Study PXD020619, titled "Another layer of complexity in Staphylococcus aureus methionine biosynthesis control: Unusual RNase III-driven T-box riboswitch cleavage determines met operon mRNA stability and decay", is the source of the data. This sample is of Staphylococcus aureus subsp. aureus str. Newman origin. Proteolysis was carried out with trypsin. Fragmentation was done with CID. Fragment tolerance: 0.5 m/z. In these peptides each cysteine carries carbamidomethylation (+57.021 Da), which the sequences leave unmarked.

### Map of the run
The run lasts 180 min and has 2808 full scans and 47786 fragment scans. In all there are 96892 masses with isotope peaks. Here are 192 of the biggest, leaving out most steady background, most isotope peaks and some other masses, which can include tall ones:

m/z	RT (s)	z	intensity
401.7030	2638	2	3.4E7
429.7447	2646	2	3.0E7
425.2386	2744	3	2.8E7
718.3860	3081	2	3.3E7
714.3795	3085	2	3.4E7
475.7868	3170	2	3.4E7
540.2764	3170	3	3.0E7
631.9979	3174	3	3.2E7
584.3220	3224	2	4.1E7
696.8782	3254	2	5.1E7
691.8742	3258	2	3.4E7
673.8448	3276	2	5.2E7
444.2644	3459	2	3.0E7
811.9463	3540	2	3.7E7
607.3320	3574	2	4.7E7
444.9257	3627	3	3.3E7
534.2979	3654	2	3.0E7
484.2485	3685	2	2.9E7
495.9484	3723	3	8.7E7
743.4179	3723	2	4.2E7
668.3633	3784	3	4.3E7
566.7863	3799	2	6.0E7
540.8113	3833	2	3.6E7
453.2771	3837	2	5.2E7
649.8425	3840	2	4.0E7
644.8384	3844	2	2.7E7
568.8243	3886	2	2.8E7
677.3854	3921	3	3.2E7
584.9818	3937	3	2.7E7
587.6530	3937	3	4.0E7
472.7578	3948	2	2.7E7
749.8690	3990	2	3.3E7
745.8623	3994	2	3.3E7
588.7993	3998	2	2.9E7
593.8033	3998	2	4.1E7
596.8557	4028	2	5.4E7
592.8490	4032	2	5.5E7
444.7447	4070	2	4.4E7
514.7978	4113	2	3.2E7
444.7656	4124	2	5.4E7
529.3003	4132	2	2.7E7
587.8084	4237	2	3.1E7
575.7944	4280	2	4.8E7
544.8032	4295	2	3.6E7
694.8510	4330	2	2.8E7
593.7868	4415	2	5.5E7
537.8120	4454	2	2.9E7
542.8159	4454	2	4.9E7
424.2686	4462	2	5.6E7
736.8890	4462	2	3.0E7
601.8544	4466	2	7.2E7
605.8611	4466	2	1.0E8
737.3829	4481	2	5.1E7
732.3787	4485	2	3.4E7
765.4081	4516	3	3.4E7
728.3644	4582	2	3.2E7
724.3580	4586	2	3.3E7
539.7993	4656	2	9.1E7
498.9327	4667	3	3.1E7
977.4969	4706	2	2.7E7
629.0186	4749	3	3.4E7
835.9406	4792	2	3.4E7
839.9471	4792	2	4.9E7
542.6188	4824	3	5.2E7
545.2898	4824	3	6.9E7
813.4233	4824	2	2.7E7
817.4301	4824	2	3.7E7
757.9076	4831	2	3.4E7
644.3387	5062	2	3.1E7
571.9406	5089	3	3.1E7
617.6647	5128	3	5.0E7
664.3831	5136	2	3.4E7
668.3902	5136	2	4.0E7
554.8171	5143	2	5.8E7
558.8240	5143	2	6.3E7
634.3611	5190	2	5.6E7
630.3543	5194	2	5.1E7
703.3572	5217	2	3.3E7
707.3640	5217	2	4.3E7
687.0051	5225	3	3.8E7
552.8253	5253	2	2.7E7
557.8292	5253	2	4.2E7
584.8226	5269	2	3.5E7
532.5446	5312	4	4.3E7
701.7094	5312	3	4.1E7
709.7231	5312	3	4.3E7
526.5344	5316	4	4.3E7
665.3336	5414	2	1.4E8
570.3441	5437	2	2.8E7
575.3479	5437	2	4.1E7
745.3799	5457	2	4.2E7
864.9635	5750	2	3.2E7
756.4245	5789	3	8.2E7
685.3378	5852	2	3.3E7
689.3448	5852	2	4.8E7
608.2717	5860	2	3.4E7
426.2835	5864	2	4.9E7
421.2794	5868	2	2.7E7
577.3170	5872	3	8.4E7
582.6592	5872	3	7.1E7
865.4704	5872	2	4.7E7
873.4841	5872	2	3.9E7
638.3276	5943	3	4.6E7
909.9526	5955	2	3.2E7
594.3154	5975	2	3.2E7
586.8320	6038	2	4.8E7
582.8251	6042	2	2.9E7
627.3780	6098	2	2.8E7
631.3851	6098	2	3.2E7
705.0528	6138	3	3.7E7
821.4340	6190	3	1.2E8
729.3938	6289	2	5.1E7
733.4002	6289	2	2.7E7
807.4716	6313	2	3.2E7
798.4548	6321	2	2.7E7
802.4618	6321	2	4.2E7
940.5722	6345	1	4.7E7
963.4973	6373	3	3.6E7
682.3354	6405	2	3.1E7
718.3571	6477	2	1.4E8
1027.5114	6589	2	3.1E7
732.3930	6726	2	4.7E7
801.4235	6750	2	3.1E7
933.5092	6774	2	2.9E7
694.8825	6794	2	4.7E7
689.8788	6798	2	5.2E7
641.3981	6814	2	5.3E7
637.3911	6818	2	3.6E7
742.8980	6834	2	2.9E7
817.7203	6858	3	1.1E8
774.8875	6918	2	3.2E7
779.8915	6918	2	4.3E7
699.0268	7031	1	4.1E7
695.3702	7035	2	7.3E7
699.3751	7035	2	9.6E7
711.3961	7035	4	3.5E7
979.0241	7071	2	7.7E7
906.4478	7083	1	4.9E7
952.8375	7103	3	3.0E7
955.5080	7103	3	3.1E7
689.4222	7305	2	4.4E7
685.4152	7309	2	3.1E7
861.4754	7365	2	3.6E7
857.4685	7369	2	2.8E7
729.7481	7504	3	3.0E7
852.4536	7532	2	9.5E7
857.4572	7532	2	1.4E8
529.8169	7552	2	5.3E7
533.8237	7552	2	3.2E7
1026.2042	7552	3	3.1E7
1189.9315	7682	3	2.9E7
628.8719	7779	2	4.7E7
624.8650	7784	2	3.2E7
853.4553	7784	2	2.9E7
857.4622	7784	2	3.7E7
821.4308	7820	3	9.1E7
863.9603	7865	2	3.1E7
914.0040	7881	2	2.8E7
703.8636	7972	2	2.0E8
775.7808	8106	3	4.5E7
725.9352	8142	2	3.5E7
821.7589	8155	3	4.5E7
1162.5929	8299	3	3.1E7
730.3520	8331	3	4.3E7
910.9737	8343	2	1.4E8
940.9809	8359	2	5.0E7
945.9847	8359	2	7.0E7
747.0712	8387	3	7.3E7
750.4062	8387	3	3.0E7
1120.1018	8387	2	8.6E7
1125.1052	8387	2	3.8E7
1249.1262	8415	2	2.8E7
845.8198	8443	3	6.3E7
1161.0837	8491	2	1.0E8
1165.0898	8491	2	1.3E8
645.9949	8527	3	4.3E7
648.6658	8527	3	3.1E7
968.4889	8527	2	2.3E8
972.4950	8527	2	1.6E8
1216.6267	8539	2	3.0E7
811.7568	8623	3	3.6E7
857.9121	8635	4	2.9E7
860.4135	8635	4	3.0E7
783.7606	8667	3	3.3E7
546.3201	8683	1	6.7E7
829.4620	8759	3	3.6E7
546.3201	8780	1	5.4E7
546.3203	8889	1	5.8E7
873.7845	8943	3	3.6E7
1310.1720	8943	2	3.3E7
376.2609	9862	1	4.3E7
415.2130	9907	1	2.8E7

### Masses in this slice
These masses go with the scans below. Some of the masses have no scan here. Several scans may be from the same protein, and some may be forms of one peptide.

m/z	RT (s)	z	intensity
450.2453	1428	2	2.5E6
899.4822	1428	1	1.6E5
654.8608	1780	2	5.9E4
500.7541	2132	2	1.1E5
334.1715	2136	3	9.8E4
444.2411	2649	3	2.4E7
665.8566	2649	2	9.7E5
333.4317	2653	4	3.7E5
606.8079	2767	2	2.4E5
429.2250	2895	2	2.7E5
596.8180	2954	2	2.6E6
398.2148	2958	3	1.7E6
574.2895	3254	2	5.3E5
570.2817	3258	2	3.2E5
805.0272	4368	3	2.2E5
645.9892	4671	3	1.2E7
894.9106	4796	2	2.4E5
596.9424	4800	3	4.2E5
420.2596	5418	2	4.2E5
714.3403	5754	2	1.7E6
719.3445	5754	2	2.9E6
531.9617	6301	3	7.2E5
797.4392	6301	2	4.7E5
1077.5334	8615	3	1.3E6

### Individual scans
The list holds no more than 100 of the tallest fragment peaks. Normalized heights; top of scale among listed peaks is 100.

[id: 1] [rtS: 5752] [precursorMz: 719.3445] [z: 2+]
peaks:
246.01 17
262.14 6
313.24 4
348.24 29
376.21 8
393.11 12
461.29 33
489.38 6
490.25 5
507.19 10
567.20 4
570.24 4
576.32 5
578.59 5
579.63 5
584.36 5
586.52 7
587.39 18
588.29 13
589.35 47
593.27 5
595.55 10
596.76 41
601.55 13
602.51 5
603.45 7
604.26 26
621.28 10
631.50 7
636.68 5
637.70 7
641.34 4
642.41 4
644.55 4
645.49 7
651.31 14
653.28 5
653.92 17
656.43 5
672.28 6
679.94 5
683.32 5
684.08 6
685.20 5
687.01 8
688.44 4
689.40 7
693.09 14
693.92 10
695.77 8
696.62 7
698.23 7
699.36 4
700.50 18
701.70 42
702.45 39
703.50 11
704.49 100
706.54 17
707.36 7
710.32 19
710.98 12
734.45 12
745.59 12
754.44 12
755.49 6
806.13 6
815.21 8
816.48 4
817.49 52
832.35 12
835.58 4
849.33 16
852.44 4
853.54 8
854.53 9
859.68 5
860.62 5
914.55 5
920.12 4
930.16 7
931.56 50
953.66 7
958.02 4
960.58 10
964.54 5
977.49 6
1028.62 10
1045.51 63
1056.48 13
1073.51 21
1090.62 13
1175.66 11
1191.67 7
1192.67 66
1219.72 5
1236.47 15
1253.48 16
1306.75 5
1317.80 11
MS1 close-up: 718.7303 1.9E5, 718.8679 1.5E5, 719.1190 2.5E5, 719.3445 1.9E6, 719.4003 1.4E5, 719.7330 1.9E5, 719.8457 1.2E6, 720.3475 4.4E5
Sequence: MNFNNLDQLYR(+10.01) (almost certain)
Protein: Nitrogen fixation protein NifU homolog (nifU, A0A0H3K7P3)
Fragment annotation:
  246.01 b2
  348.24 y2
  376.21 b3-NH3
  393.11 b3
  461.29 y3
  507.19 b4
  589.35 y4
  593.27 a5
  596.76 y9(2+)
  604.26 b5-NH3
  621.28 b5
  653.92 y10(2+)
  704.49 y5
  710.32 precursor-H2O(2+)
  734.45 b6
  817.49 y6
  832.35 b7-NH3
  849.33 b7
  914.55 y7-NH3
  931.56 y7
  977.49 b8
  1045.51 y8
  1073.51 b9-NH3
  1090.62 b9
  1192.67 y9
  1236.47 b10-NH3
  1253.48 b10
  1306.75 y10

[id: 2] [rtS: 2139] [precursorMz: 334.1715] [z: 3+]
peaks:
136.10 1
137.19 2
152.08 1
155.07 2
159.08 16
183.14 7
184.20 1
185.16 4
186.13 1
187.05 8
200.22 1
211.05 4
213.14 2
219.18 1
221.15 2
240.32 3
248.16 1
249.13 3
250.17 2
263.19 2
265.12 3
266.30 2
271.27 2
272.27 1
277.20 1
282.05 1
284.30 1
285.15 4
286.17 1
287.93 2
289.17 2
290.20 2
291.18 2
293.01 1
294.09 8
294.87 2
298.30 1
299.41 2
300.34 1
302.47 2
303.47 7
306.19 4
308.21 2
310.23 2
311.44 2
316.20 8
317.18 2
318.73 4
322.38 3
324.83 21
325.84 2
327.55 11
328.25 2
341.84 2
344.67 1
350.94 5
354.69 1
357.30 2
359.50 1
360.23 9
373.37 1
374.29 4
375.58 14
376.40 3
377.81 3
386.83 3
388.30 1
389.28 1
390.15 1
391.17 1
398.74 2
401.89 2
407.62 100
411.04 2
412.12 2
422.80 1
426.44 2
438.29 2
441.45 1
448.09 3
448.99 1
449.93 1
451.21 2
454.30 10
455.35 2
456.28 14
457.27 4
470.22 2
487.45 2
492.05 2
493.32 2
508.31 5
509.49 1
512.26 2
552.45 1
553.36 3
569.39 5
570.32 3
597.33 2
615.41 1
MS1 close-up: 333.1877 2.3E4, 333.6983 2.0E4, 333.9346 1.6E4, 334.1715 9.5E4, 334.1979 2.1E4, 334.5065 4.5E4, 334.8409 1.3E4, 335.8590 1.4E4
Sequence: SVIMDHYK(+8.01) (almost certain)
Protein: Nitrogen fixation protein NifU homolog (nifU, A0A0H3K7P3)
Fragment annotation:
  159.08 a2
  187.05 b2
  407.62 y6(2+)

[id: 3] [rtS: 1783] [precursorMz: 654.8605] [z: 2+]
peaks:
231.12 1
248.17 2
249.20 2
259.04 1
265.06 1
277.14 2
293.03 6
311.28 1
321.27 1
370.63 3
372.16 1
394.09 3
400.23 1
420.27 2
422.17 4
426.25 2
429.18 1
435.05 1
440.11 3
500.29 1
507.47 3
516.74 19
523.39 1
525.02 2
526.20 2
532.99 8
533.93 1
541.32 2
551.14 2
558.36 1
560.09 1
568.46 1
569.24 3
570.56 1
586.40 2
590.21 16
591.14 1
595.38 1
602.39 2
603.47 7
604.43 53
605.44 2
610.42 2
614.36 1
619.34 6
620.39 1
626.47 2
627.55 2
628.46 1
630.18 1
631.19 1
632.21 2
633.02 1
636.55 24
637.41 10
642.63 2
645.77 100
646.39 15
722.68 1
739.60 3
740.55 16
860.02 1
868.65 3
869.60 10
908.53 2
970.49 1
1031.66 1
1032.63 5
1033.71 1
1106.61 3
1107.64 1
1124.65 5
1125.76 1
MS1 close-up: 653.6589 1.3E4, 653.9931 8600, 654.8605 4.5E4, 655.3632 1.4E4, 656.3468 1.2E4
Sequence: EFYEK(+8.01)PSVK(+8.01)R(+10.01) (almost certain)
Protein: Small ribosomal subunit protein bS21 (rpsU, A6QHB8)
Fragment annotation:
  422.17 b3-H2O
  440.11 b3
  507.47 y4
  516.74 y8(2+)
  541.32 a4
  551.14 b4-H2O
  569.24 b4
  590.21 y9(2+)
  604.43 y5
  605.44 y5 isotope
  645.77 precursor-H2O(2+)
  740.55 y6
  869.60 y7
  1032.63 y8
  1033.71 y8 isotope
  1106.61 b9-H2O
  1124.65 b9
  1125.76 b9 isotope

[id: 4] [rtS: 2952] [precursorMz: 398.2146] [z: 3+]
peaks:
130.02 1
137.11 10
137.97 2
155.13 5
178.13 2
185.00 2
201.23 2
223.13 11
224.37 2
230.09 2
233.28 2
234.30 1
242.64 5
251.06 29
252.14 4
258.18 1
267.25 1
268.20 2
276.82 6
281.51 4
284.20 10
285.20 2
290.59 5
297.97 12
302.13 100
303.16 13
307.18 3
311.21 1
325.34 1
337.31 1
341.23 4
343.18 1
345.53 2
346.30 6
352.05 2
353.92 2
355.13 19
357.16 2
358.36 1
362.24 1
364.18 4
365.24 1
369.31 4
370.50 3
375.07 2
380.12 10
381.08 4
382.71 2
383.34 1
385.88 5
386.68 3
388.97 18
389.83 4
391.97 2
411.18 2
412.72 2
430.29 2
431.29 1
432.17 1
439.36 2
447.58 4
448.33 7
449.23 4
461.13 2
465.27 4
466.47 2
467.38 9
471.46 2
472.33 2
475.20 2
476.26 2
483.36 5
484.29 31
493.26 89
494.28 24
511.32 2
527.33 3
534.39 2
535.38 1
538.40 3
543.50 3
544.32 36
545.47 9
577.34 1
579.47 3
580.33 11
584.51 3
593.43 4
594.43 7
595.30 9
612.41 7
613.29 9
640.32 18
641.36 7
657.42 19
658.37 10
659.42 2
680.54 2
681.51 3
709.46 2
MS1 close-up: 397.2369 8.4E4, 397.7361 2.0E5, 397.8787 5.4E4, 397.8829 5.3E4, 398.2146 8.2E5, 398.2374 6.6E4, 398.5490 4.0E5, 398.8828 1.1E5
Sequence: K(+8.01)NESLEDALR(+10.01) (almost certain)
Protein: Small ribosomal subunit protein bS21 (rpsU, A6QHB8)
Fragment annotation:
  223.13 a2
  251.06 b2
  297.97 y2 or y5-H2O(2+)
  369.31 y3
  380.12 b3
  484.29 y4
  580.33 b5
  595.30 y5-H2O
  613.29 y5

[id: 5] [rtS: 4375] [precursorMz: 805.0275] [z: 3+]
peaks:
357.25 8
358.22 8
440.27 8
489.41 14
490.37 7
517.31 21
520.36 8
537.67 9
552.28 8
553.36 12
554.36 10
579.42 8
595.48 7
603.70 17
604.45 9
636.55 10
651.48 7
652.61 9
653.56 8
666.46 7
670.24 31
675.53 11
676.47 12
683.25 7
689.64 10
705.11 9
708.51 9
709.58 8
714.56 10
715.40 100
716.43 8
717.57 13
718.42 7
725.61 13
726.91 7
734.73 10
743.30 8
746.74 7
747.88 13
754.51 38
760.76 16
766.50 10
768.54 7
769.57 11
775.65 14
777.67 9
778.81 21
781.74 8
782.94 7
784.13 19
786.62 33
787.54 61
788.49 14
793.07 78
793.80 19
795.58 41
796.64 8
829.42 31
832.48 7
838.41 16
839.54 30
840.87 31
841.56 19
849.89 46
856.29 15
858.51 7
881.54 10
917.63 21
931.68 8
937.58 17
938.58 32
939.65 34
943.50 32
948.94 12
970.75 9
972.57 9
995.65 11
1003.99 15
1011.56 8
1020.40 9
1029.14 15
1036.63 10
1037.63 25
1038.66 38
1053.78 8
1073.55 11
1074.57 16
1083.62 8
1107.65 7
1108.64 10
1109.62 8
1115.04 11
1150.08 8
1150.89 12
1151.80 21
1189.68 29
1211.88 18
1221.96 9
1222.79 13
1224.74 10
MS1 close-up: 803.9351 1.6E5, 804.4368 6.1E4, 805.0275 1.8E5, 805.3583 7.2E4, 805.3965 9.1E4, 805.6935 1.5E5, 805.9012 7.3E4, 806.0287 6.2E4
Sequence: NK(+8.01)GVLDNGSMTVDMNNPTCGDR(+10.01) (almost certain)
Protein: Nitrogen fixation protein NifU homolog (nifU, A0A0H3K7P3)
Fragment annotation:
  357.25 y3
  517.31 y4
  520.36 b5
  595.48 y10(2+)
  670.24 b13(2+)
  715.40 y6
  716.43 y6 isotope
  726.91 b14-H2O(2+)
  784.13 b15-H2O(2+)
  793.07 b15(2+)
  829.42 y7
  849.89 b16(2+)
  943.50 y8
  948.94 b18(2+)
  1003.99 y18(2+)
  1029.14 b19(2+)
  1053.78 y19(2+)
  1074.57 y9
  1107.65 b11-H2O
  1115.04 b21(2+)
  1150.08 y21(2+)
  1189.68 y10
  1224.74 b12

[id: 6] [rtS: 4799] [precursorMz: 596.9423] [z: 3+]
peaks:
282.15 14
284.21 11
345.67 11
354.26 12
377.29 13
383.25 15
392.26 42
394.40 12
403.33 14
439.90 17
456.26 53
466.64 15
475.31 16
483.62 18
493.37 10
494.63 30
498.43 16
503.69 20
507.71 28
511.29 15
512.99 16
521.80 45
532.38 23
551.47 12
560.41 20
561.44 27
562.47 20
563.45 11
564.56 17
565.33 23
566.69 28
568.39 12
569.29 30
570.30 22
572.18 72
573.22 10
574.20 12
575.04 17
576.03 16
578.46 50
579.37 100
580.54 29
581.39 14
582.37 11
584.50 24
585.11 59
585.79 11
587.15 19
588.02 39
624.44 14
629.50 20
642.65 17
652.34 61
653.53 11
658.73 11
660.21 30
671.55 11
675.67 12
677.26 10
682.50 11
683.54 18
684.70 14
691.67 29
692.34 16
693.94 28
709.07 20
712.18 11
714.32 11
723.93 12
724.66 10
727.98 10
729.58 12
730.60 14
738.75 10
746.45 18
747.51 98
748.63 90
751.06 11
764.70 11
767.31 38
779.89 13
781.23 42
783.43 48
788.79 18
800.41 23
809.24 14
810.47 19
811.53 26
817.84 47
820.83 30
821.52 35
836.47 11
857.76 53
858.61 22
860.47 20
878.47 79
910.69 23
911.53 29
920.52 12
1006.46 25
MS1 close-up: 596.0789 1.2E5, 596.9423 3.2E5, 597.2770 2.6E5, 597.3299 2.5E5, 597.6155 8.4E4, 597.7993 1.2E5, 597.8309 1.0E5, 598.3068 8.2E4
Sequence: GHSLGEAMQMSQEFTK(+8.01) (almost certain)
Protein: Nitrogen fixation protein NifU homolog (nifU, A0A0H3K7P3)
Fragment annotation:
  282.15 b3
  377.29 b4-H2O
  392.26 b8(2+)
  403.33 y3
  456.26 b9(2+)
  521.80 b10(2+)
  532.38 y4
  565.33 b11(2+)
  569.29 y9(2+)
  629.50 b12(2+)
  652.34 b7
  653.53 b7 isotope
  693.94 b13(2+)
  747.51 y6
  767.31 b14(2+)
  783.43 b8
  817.84 b15(2+)
  860.47 y7-H2O
  878.47 y7
  911.53 b9
  1006.46 y8

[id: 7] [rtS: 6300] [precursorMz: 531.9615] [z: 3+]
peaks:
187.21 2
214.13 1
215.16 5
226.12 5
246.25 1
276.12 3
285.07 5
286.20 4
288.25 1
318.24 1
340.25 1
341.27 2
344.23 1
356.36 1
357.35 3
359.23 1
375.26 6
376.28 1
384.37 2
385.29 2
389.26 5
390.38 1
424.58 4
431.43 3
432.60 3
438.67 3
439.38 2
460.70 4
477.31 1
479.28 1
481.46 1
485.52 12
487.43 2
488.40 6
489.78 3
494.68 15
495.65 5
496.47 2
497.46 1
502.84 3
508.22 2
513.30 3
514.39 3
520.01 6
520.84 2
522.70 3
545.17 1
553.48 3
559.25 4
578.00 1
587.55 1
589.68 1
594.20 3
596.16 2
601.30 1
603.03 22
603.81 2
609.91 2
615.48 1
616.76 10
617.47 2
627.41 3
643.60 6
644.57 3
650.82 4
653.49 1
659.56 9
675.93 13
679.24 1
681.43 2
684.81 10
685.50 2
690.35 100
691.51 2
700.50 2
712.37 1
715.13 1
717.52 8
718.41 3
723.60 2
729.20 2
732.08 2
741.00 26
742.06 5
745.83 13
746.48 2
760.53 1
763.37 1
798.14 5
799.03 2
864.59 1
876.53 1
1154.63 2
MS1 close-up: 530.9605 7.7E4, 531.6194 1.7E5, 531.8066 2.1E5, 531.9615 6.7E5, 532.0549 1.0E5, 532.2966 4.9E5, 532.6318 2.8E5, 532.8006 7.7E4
Sequence: LTFDIEDGIIK(+8.01)DAK(+8.01) (almost certain)
Protein: Nitrogen fixation protein NifU homolog (nifU, A0A0H3K7P3)
Fragment annotation:
  187.21 a2
  215.16 b2
  226.12 y2
  616.76 y11(2+)
  627.41 b11(2+)
  675.93 b12-H2O(2+)
  684.81 b12(2+)
  690.35 y12(2+)
  741.00 y13(2+)

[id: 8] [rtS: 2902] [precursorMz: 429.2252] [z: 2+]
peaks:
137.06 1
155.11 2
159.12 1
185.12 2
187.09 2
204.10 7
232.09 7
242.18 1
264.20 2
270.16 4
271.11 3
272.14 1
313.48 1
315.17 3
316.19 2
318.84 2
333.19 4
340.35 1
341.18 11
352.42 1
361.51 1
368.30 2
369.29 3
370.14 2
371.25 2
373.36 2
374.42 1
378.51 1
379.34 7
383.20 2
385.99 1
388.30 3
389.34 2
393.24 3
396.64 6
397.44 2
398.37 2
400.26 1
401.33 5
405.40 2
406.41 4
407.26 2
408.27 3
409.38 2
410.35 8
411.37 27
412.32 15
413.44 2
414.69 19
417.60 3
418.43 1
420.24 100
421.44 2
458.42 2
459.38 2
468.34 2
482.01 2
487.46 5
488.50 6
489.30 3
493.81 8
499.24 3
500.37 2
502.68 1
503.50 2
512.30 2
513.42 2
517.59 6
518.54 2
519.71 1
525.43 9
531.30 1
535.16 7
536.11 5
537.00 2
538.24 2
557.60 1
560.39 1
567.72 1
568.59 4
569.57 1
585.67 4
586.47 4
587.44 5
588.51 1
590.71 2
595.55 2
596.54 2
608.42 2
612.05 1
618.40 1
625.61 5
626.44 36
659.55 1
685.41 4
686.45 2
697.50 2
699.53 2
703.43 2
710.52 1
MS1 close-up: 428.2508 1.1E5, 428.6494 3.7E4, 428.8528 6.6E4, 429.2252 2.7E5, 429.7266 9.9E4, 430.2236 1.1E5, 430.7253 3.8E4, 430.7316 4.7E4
Sequence: CATLAWK(+8.01) (almost certain)
Protein: Nitrogen fixation protein NifU homolog (nifU, A0A0H3K7P3)
Fragment annotation:
  155.11 y1
  204.10 a2
  232.09 b2
  315.17 b3-H2O
  333.19 b3
  341.18 y2
  412.32 y3
  413.44 y3 isotope
  420.24 precursor-H2O(2+)
  499.24 b5-H2O
  525.43 y4
  608.42 y5-H2O
  626.44 y5
  685.41 b6-H2O
  686.45 b6-H2O isotope
  697.50 y6

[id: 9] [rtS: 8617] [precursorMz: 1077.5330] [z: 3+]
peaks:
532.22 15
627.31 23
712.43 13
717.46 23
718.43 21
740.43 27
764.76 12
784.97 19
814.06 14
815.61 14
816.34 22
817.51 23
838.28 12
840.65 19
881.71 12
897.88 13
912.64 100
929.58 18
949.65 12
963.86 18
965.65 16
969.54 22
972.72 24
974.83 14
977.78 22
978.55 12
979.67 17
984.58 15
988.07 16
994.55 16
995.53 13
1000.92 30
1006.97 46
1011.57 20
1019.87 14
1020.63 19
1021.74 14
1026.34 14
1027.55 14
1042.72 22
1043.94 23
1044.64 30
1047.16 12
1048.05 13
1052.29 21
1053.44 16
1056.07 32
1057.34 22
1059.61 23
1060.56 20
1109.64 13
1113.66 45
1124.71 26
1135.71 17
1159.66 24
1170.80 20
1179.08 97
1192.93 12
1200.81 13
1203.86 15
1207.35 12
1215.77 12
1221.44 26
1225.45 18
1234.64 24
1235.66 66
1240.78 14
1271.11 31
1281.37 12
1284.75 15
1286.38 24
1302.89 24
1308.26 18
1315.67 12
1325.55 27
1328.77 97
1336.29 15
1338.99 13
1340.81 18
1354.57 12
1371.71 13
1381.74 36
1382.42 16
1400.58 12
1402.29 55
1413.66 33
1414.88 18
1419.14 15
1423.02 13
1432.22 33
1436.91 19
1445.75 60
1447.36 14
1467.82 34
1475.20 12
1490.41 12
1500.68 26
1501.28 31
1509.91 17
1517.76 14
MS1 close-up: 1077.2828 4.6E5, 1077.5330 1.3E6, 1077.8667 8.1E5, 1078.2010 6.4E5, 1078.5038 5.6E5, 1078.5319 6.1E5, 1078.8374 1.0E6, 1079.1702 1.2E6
Sequence: IVQSFDALMDALDNEDYEGEK(+8.01)VIPFLDK(+8.01) (almost certain)
Protein: Uncharacterized protein (NWMN_0191, A0A0H3K6H8)
Fragment annotation:
  627.31 y5
  740.43 y6
  1006.97 y26(3+)
  1020.63 y17(2+)
  1056.07 y18(2+)
  1113.66 y19(2+)
  1179.08 y20(2+)
  1235.66 y21(2+)
  1271.11 y22(2+)
  1302.89 b23(2+)
  1328.77 y23(2+)
  1402.29 y24(2+)
  1445.75 y25(2+)
  1509.91 y26(2+)

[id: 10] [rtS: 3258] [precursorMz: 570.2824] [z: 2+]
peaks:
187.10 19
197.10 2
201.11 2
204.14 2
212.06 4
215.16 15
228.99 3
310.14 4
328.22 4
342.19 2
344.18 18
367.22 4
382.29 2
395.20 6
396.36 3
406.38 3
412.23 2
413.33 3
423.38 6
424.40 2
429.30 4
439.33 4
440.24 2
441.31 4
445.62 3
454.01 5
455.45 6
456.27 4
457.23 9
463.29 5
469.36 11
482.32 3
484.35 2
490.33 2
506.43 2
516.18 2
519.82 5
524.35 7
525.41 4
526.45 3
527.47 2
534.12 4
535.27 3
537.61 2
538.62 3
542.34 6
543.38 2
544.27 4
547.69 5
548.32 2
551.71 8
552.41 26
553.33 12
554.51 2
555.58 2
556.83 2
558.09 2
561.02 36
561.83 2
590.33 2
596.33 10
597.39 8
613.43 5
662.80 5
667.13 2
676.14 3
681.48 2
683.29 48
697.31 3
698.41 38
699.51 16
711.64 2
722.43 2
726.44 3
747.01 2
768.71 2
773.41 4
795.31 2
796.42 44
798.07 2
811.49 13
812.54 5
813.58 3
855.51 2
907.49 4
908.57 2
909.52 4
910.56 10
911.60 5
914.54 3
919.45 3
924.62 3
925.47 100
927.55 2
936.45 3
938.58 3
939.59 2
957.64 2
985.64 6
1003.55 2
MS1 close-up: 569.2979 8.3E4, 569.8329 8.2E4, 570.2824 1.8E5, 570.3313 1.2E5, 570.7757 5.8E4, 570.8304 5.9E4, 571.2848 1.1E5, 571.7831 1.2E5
Sequence: TLEISNDYGK (almost certain)
Protein: Uncharacterized protein (NWMN_1135, A0A0H3KCE0)
Fragment annotation:
  187.10 a2 or y2-NH3
  197.10 b2-H2O
  204.14 y2
  215.16 b2
  344.18 b3
  367.22 y3
  429.30 a4
  439.33 b4-H2O
  457.23 b4
  482.32 y4
  544.27 b5
  561.02 precursor-H2O(2+)
  596.33 y5
  683.29 y6
  773.41 b7
  796.42 y7
  907.49 y8-H2O
  908.57 y8-H2O isotope
  919.45 b8-NH3
  925.47 y8
  936.45 b8

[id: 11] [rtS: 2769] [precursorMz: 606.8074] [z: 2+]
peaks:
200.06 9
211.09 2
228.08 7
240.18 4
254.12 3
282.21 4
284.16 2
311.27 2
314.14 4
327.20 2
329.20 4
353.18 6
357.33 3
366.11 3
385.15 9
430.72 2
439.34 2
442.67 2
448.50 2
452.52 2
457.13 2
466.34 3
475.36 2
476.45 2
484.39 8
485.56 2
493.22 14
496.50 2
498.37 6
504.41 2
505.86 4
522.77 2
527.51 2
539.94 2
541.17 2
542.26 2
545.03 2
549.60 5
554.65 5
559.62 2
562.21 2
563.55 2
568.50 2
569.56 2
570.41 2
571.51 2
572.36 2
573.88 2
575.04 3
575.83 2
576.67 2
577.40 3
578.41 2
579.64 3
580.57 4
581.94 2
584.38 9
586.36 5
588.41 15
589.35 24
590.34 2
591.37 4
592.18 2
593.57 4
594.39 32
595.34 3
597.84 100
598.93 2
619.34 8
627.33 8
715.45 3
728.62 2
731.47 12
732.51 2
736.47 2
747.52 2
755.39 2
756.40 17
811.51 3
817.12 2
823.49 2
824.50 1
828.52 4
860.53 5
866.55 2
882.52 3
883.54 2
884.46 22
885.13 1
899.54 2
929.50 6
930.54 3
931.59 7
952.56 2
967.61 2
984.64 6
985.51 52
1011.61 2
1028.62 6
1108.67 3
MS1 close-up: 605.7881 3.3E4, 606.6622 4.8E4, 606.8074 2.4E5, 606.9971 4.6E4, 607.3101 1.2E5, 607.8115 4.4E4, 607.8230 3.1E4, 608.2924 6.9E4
Sequence: NLTQEELAER(+10.01) (almost certain)
Protein: Uncharacterized protein (NWMN_0964, A0A0H3KFQ1)
Fragment annotation:
  200.06 a2
  228.08 b2
  311.27 b3-H2O
  329.20 b3
  385.15 y3
  439.34 b4-H2O
  457.13 b4
  493.22 y8(2+)
  498.37 y4
  586.36 b5
  597.84 precursor-H2O(2+)
  627.33 y5
  715.45 b6
  756.40 y6
  828.52 b7
  882.52 b8-NH3
  883.54 b8-NH3 isotope
  884.46 y7
  899.54 b8
  985.51 y8
  1028.62 b9

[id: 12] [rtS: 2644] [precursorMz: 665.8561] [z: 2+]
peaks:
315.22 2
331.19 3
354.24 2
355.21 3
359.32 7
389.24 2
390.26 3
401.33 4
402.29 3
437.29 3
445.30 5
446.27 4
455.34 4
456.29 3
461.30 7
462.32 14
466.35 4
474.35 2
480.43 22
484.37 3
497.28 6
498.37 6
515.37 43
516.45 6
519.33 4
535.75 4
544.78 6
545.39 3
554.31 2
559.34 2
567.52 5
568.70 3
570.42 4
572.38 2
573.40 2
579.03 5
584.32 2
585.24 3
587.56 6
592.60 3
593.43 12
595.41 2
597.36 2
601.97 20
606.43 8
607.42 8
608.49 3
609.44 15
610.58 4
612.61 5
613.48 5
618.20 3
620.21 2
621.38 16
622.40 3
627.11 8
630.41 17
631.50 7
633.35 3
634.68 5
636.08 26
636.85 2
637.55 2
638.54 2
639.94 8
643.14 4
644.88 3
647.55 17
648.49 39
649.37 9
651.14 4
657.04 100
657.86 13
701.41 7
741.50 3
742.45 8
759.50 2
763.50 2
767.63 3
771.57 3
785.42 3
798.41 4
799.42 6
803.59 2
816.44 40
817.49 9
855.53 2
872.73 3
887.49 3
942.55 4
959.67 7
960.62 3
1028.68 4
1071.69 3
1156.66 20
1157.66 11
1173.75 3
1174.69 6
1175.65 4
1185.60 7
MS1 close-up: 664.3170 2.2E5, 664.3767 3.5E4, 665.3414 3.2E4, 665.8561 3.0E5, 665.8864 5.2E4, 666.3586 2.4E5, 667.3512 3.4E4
Sequence: KNESLEDALRR (almost certain)
Protein: Small ribosomal subunit protein bS21 (rpsU, A6QHB8)
Fragment annotation:
  331.19 y2
  354.24 b3-H2O
  355.21 b3-NH3
  480.43 y8(2+)
  498.37 y4-NH3
  515.37 y4
  516.45 y4 isotope
  554.31 b5-H2O
  572.38 b5
  601.97 y10(2+)
  630.41 y5
  631.50 y5 isotope
  657.04 precursor-H2O(2+)
  701.41 b6
  741.50 y6-H2O
  759.50 y6
  798.41 b7-H2O
  799.42 b7-NH3
  816.44 b7
  817.49 b7 isotope
  887.49 b8
  1156.66 b10
  1157.66 b10 isotope

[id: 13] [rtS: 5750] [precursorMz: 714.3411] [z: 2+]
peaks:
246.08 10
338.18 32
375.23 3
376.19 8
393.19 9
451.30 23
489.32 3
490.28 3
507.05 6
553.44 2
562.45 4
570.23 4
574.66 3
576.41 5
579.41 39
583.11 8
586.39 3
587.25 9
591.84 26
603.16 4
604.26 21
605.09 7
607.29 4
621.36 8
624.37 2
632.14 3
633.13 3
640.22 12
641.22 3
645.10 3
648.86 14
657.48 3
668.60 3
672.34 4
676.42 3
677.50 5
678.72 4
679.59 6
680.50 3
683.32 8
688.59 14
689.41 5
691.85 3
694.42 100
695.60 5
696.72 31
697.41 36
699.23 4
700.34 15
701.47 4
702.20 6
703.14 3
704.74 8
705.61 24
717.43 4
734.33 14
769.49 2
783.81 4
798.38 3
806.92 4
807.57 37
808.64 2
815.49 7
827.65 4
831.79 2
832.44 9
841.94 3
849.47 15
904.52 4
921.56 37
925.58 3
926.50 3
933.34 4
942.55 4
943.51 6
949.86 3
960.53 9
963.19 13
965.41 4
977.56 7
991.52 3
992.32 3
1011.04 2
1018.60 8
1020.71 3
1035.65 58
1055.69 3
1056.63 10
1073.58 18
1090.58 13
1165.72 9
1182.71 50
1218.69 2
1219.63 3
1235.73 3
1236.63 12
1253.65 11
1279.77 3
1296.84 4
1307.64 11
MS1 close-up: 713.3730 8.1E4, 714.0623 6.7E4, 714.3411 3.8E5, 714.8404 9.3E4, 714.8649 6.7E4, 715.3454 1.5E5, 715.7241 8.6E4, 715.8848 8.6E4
Compared with scan 1, this peptide measures about 10.01 Da lighter. Shared peaks include scan 1's b2, b3, b5, b6, b7, b8, b9 and b10. Moved by the same mass: scan 1's y2 to 338.18, y3 to 451.30, y4 to 579.41, y5 to 694.42, y6 to 807.57.
Sequence: MNFNNLDQLYR (almost certain)
Protein: Nitrogen fixation protein NifU homolog (nifU, A0A0H3K7P3)
Fragment annotation:
  246.08 b2
  338.18 y2
  375.23 b3-H2O
  376.19 b3-NH3
  393.19 b3
  451.30 y3
  489.32 b4-H2O
  562.45 y4-NH3
  579.41 y4
  591.84 y9(2+)
  604.26 b5-NH3
  605.09 b5-NH3 isotope
  621.36 b5
  648.86 y10(2+)
  676.42 y5-H2O
  677.50 y5-NH3
  694.42 y5
  695.60 y5 isotope
  705.61 precursor-H2O(2+)
  717.43 b6-NH3
  734.33 b6
  807.57 y6
  808.64 y6 isotope
  832.44 b7-NH3
  849.47 b7
  904.52 y7-NH3
  921.56 y7
  960.53 b8-NH3
  977.56 b8
  1018.60 y8-NH3
  1035.65 y8
  1073.58 b9-NH3
  1090.58 b9
  1165.72 y9-NH3
  1182.71 y9
  1236.63 b10-NH3
  1253.65 b10
  1279.77 y10-NH3

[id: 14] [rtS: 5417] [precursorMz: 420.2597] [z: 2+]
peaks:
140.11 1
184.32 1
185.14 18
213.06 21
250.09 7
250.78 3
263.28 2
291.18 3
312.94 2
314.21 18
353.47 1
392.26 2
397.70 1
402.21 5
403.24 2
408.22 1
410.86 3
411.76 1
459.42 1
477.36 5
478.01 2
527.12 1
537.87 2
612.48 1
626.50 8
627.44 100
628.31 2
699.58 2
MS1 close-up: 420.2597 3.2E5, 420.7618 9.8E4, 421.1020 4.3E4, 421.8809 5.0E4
Sequence: no confident match

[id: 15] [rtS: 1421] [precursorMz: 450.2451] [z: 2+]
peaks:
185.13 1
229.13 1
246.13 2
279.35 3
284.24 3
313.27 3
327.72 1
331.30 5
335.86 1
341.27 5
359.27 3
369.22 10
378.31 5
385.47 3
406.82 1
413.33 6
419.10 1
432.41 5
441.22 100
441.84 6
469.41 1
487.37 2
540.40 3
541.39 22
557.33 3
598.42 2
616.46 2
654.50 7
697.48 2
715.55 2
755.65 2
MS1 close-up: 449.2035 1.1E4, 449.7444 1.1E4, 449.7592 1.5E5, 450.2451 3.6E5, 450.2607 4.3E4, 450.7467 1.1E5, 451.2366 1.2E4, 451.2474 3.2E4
Sequence: SGTIQEVR(+10.01) (almost certain)
Protein: Small ribosomal subunit protein bS21 (rpsU, A6QHB8)
Fragment annotation:
  246.13 b3
  284.24 y2
  331.30 a4
  341.27 b4-H2O
  359.27 b4
  369.22 y6-H2O(2+)
  378.31 y6(2+)
  413.33 y3
  441.22 precursor-H2O(2+)
  487.37 b5
  541.39 y4
  598.42 b6-H2O
  654.50 y5
  697.48 b7-H2O

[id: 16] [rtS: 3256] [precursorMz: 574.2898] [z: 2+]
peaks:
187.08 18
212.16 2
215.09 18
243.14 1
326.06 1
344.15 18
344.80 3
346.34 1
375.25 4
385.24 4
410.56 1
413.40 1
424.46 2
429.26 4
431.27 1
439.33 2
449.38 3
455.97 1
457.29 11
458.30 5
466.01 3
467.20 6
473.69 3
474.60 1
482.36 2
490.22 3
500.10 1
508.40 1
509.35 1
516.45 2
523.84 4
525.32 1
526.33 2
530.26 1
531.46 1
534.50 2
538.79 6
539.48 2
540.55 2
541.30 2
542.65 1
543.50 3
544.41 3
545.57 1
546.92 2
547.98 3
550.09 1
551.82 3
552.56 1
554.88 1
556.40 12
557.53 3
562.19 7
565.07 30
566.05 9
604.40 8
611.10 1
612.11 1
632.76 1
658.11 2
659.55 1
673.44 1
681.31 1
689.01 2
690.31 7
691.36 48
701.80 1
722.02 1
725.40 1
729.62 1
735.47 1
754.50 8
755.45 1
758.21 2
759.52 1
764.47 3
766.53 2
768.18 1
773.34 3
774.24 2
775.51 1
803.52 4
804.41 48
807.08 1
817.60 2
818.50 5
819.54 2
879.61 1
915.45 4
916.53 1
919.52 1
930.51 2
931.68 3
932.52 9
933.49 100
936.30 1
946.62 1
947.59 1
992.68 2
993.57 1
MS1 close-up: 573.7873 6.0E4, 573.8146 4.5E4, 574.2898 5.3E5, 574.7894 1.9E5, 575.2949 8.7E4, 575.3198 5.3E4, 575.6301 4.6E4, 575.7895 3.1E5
Relative to scan 10, this peptide measures about 8.01 Da heavier. Recurring here: that scan's b2, b3, b4 and b7. Moved by the same mass: scan 10's y2 to 212.16, y3 to 375.25, y4 to 490.22, y5 to 604.40, y6 to 691.36.
Sequence: TLEISNDYGK(+8.01) (almost certain)
Protein: Uncharacterized protein (NWMN_1135, A0A0H3KCE0)
Fragment annotation:
  187.08 a2
  212.16 y2
  215.09 b2
  344.15 b3
  375.25 y3
  429.26 a4
  457.29 b4
  490.22 y4
  523.84 y9(2+)
  565.07 precursor-H2O(2+)
  604.40 y5
  691.36 y6
  773.34 b7
  774.24 b7 isotope
  804.41 y7
  915.45 y8-H2O
  916.53 y8-H2O isotope
  933.49 y8

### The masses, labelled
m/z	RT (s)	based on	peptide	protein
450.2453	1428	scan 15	SGTIQEVR(+10.01)	rpsU
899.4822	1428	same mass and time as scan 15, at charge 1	SGTIQEVR(+10.01)	rpsU
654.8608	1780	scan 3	EFYEK(+8.01)PSVK(+8.01)R(+10.01)	rpsU
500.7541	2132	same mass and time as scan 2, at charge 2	SVIMDHYK(+8.01)	nifU
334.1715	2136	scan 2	SVIMDHYK(+8.01)	nifU
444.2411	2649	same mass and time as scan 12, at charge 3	KNESLEDALRR	rpsU
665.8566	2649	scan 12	KNESLEDALRR	rpsU
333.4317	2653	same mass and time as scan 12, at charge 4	KNESLEDALRR	rpsU
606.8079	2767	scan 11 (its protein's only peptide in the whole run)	NLTQEELAER(+10.01)	Uncharacterized protein (A0A0H3KFQ1) (rests on one peptide)
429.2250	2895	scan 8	CATLAWK(+8.01)	nifU
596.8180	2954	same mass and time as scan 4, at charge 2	K(+8.01)NESLEDALR(+10.01)	rpsU
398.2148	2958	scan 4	K(+8.01)NESLEDALR(+10.01)	rpsU
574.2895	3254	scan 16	TLEISNDYGK(+8.01)	Uncharacterized protein (A0A0H3KCE0)
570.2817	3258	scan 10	TLEISNDYGK	Uncharacterized protein (A0A0H3KCE0)
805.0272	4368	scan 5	NK(+8.01)GVLDNGSMTVDMNNPTCGDR(+10.01)	nifU
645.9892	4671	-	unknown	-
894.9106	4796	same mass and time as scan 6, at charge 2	GHSLGEAMQMSQEFTK(+8.01)	nifU
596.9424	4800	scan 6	GHSLGEAMQMSQEFTK(+8.01)	nifU
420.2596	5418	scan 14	unknown	-
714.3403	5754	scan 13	MNFNNLDQLYR	nifU
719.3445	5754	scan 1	MNFNNLDQLYR(+10.01)	nifU
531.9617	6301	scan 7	LTFDIEDGIIK(+8.01)DAK(+8.01)	nifU
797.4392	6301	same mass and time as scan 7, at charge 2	LTFDIEDGIIK(+8.01)DAK(+8.01)	nifU
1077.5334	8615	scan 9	IVQSFDALMDALDNEDYEGEK(+8.01)VIPFLDK(+8.01)	Uncharacterized protein (A0A0H3K6H8)

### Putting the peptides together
- Scans 1, 2, 5, 6, 7, 8 and 13: 6 peptides of Nitrogen fixation protein NifU homolog (nifU, A0A0H3K7P3). These scans cover residues 1-19, 23-44, 47-60, 82-97 and 128-134 of its 154 residues.
- Scans 3, 4, 12 and 15: 4 peptides of Small ribosomal subunit protein bS21 (rpsU, A6QHB8). These scans cover residues 8-18, 26-33 and 36-45 of its 58 residues.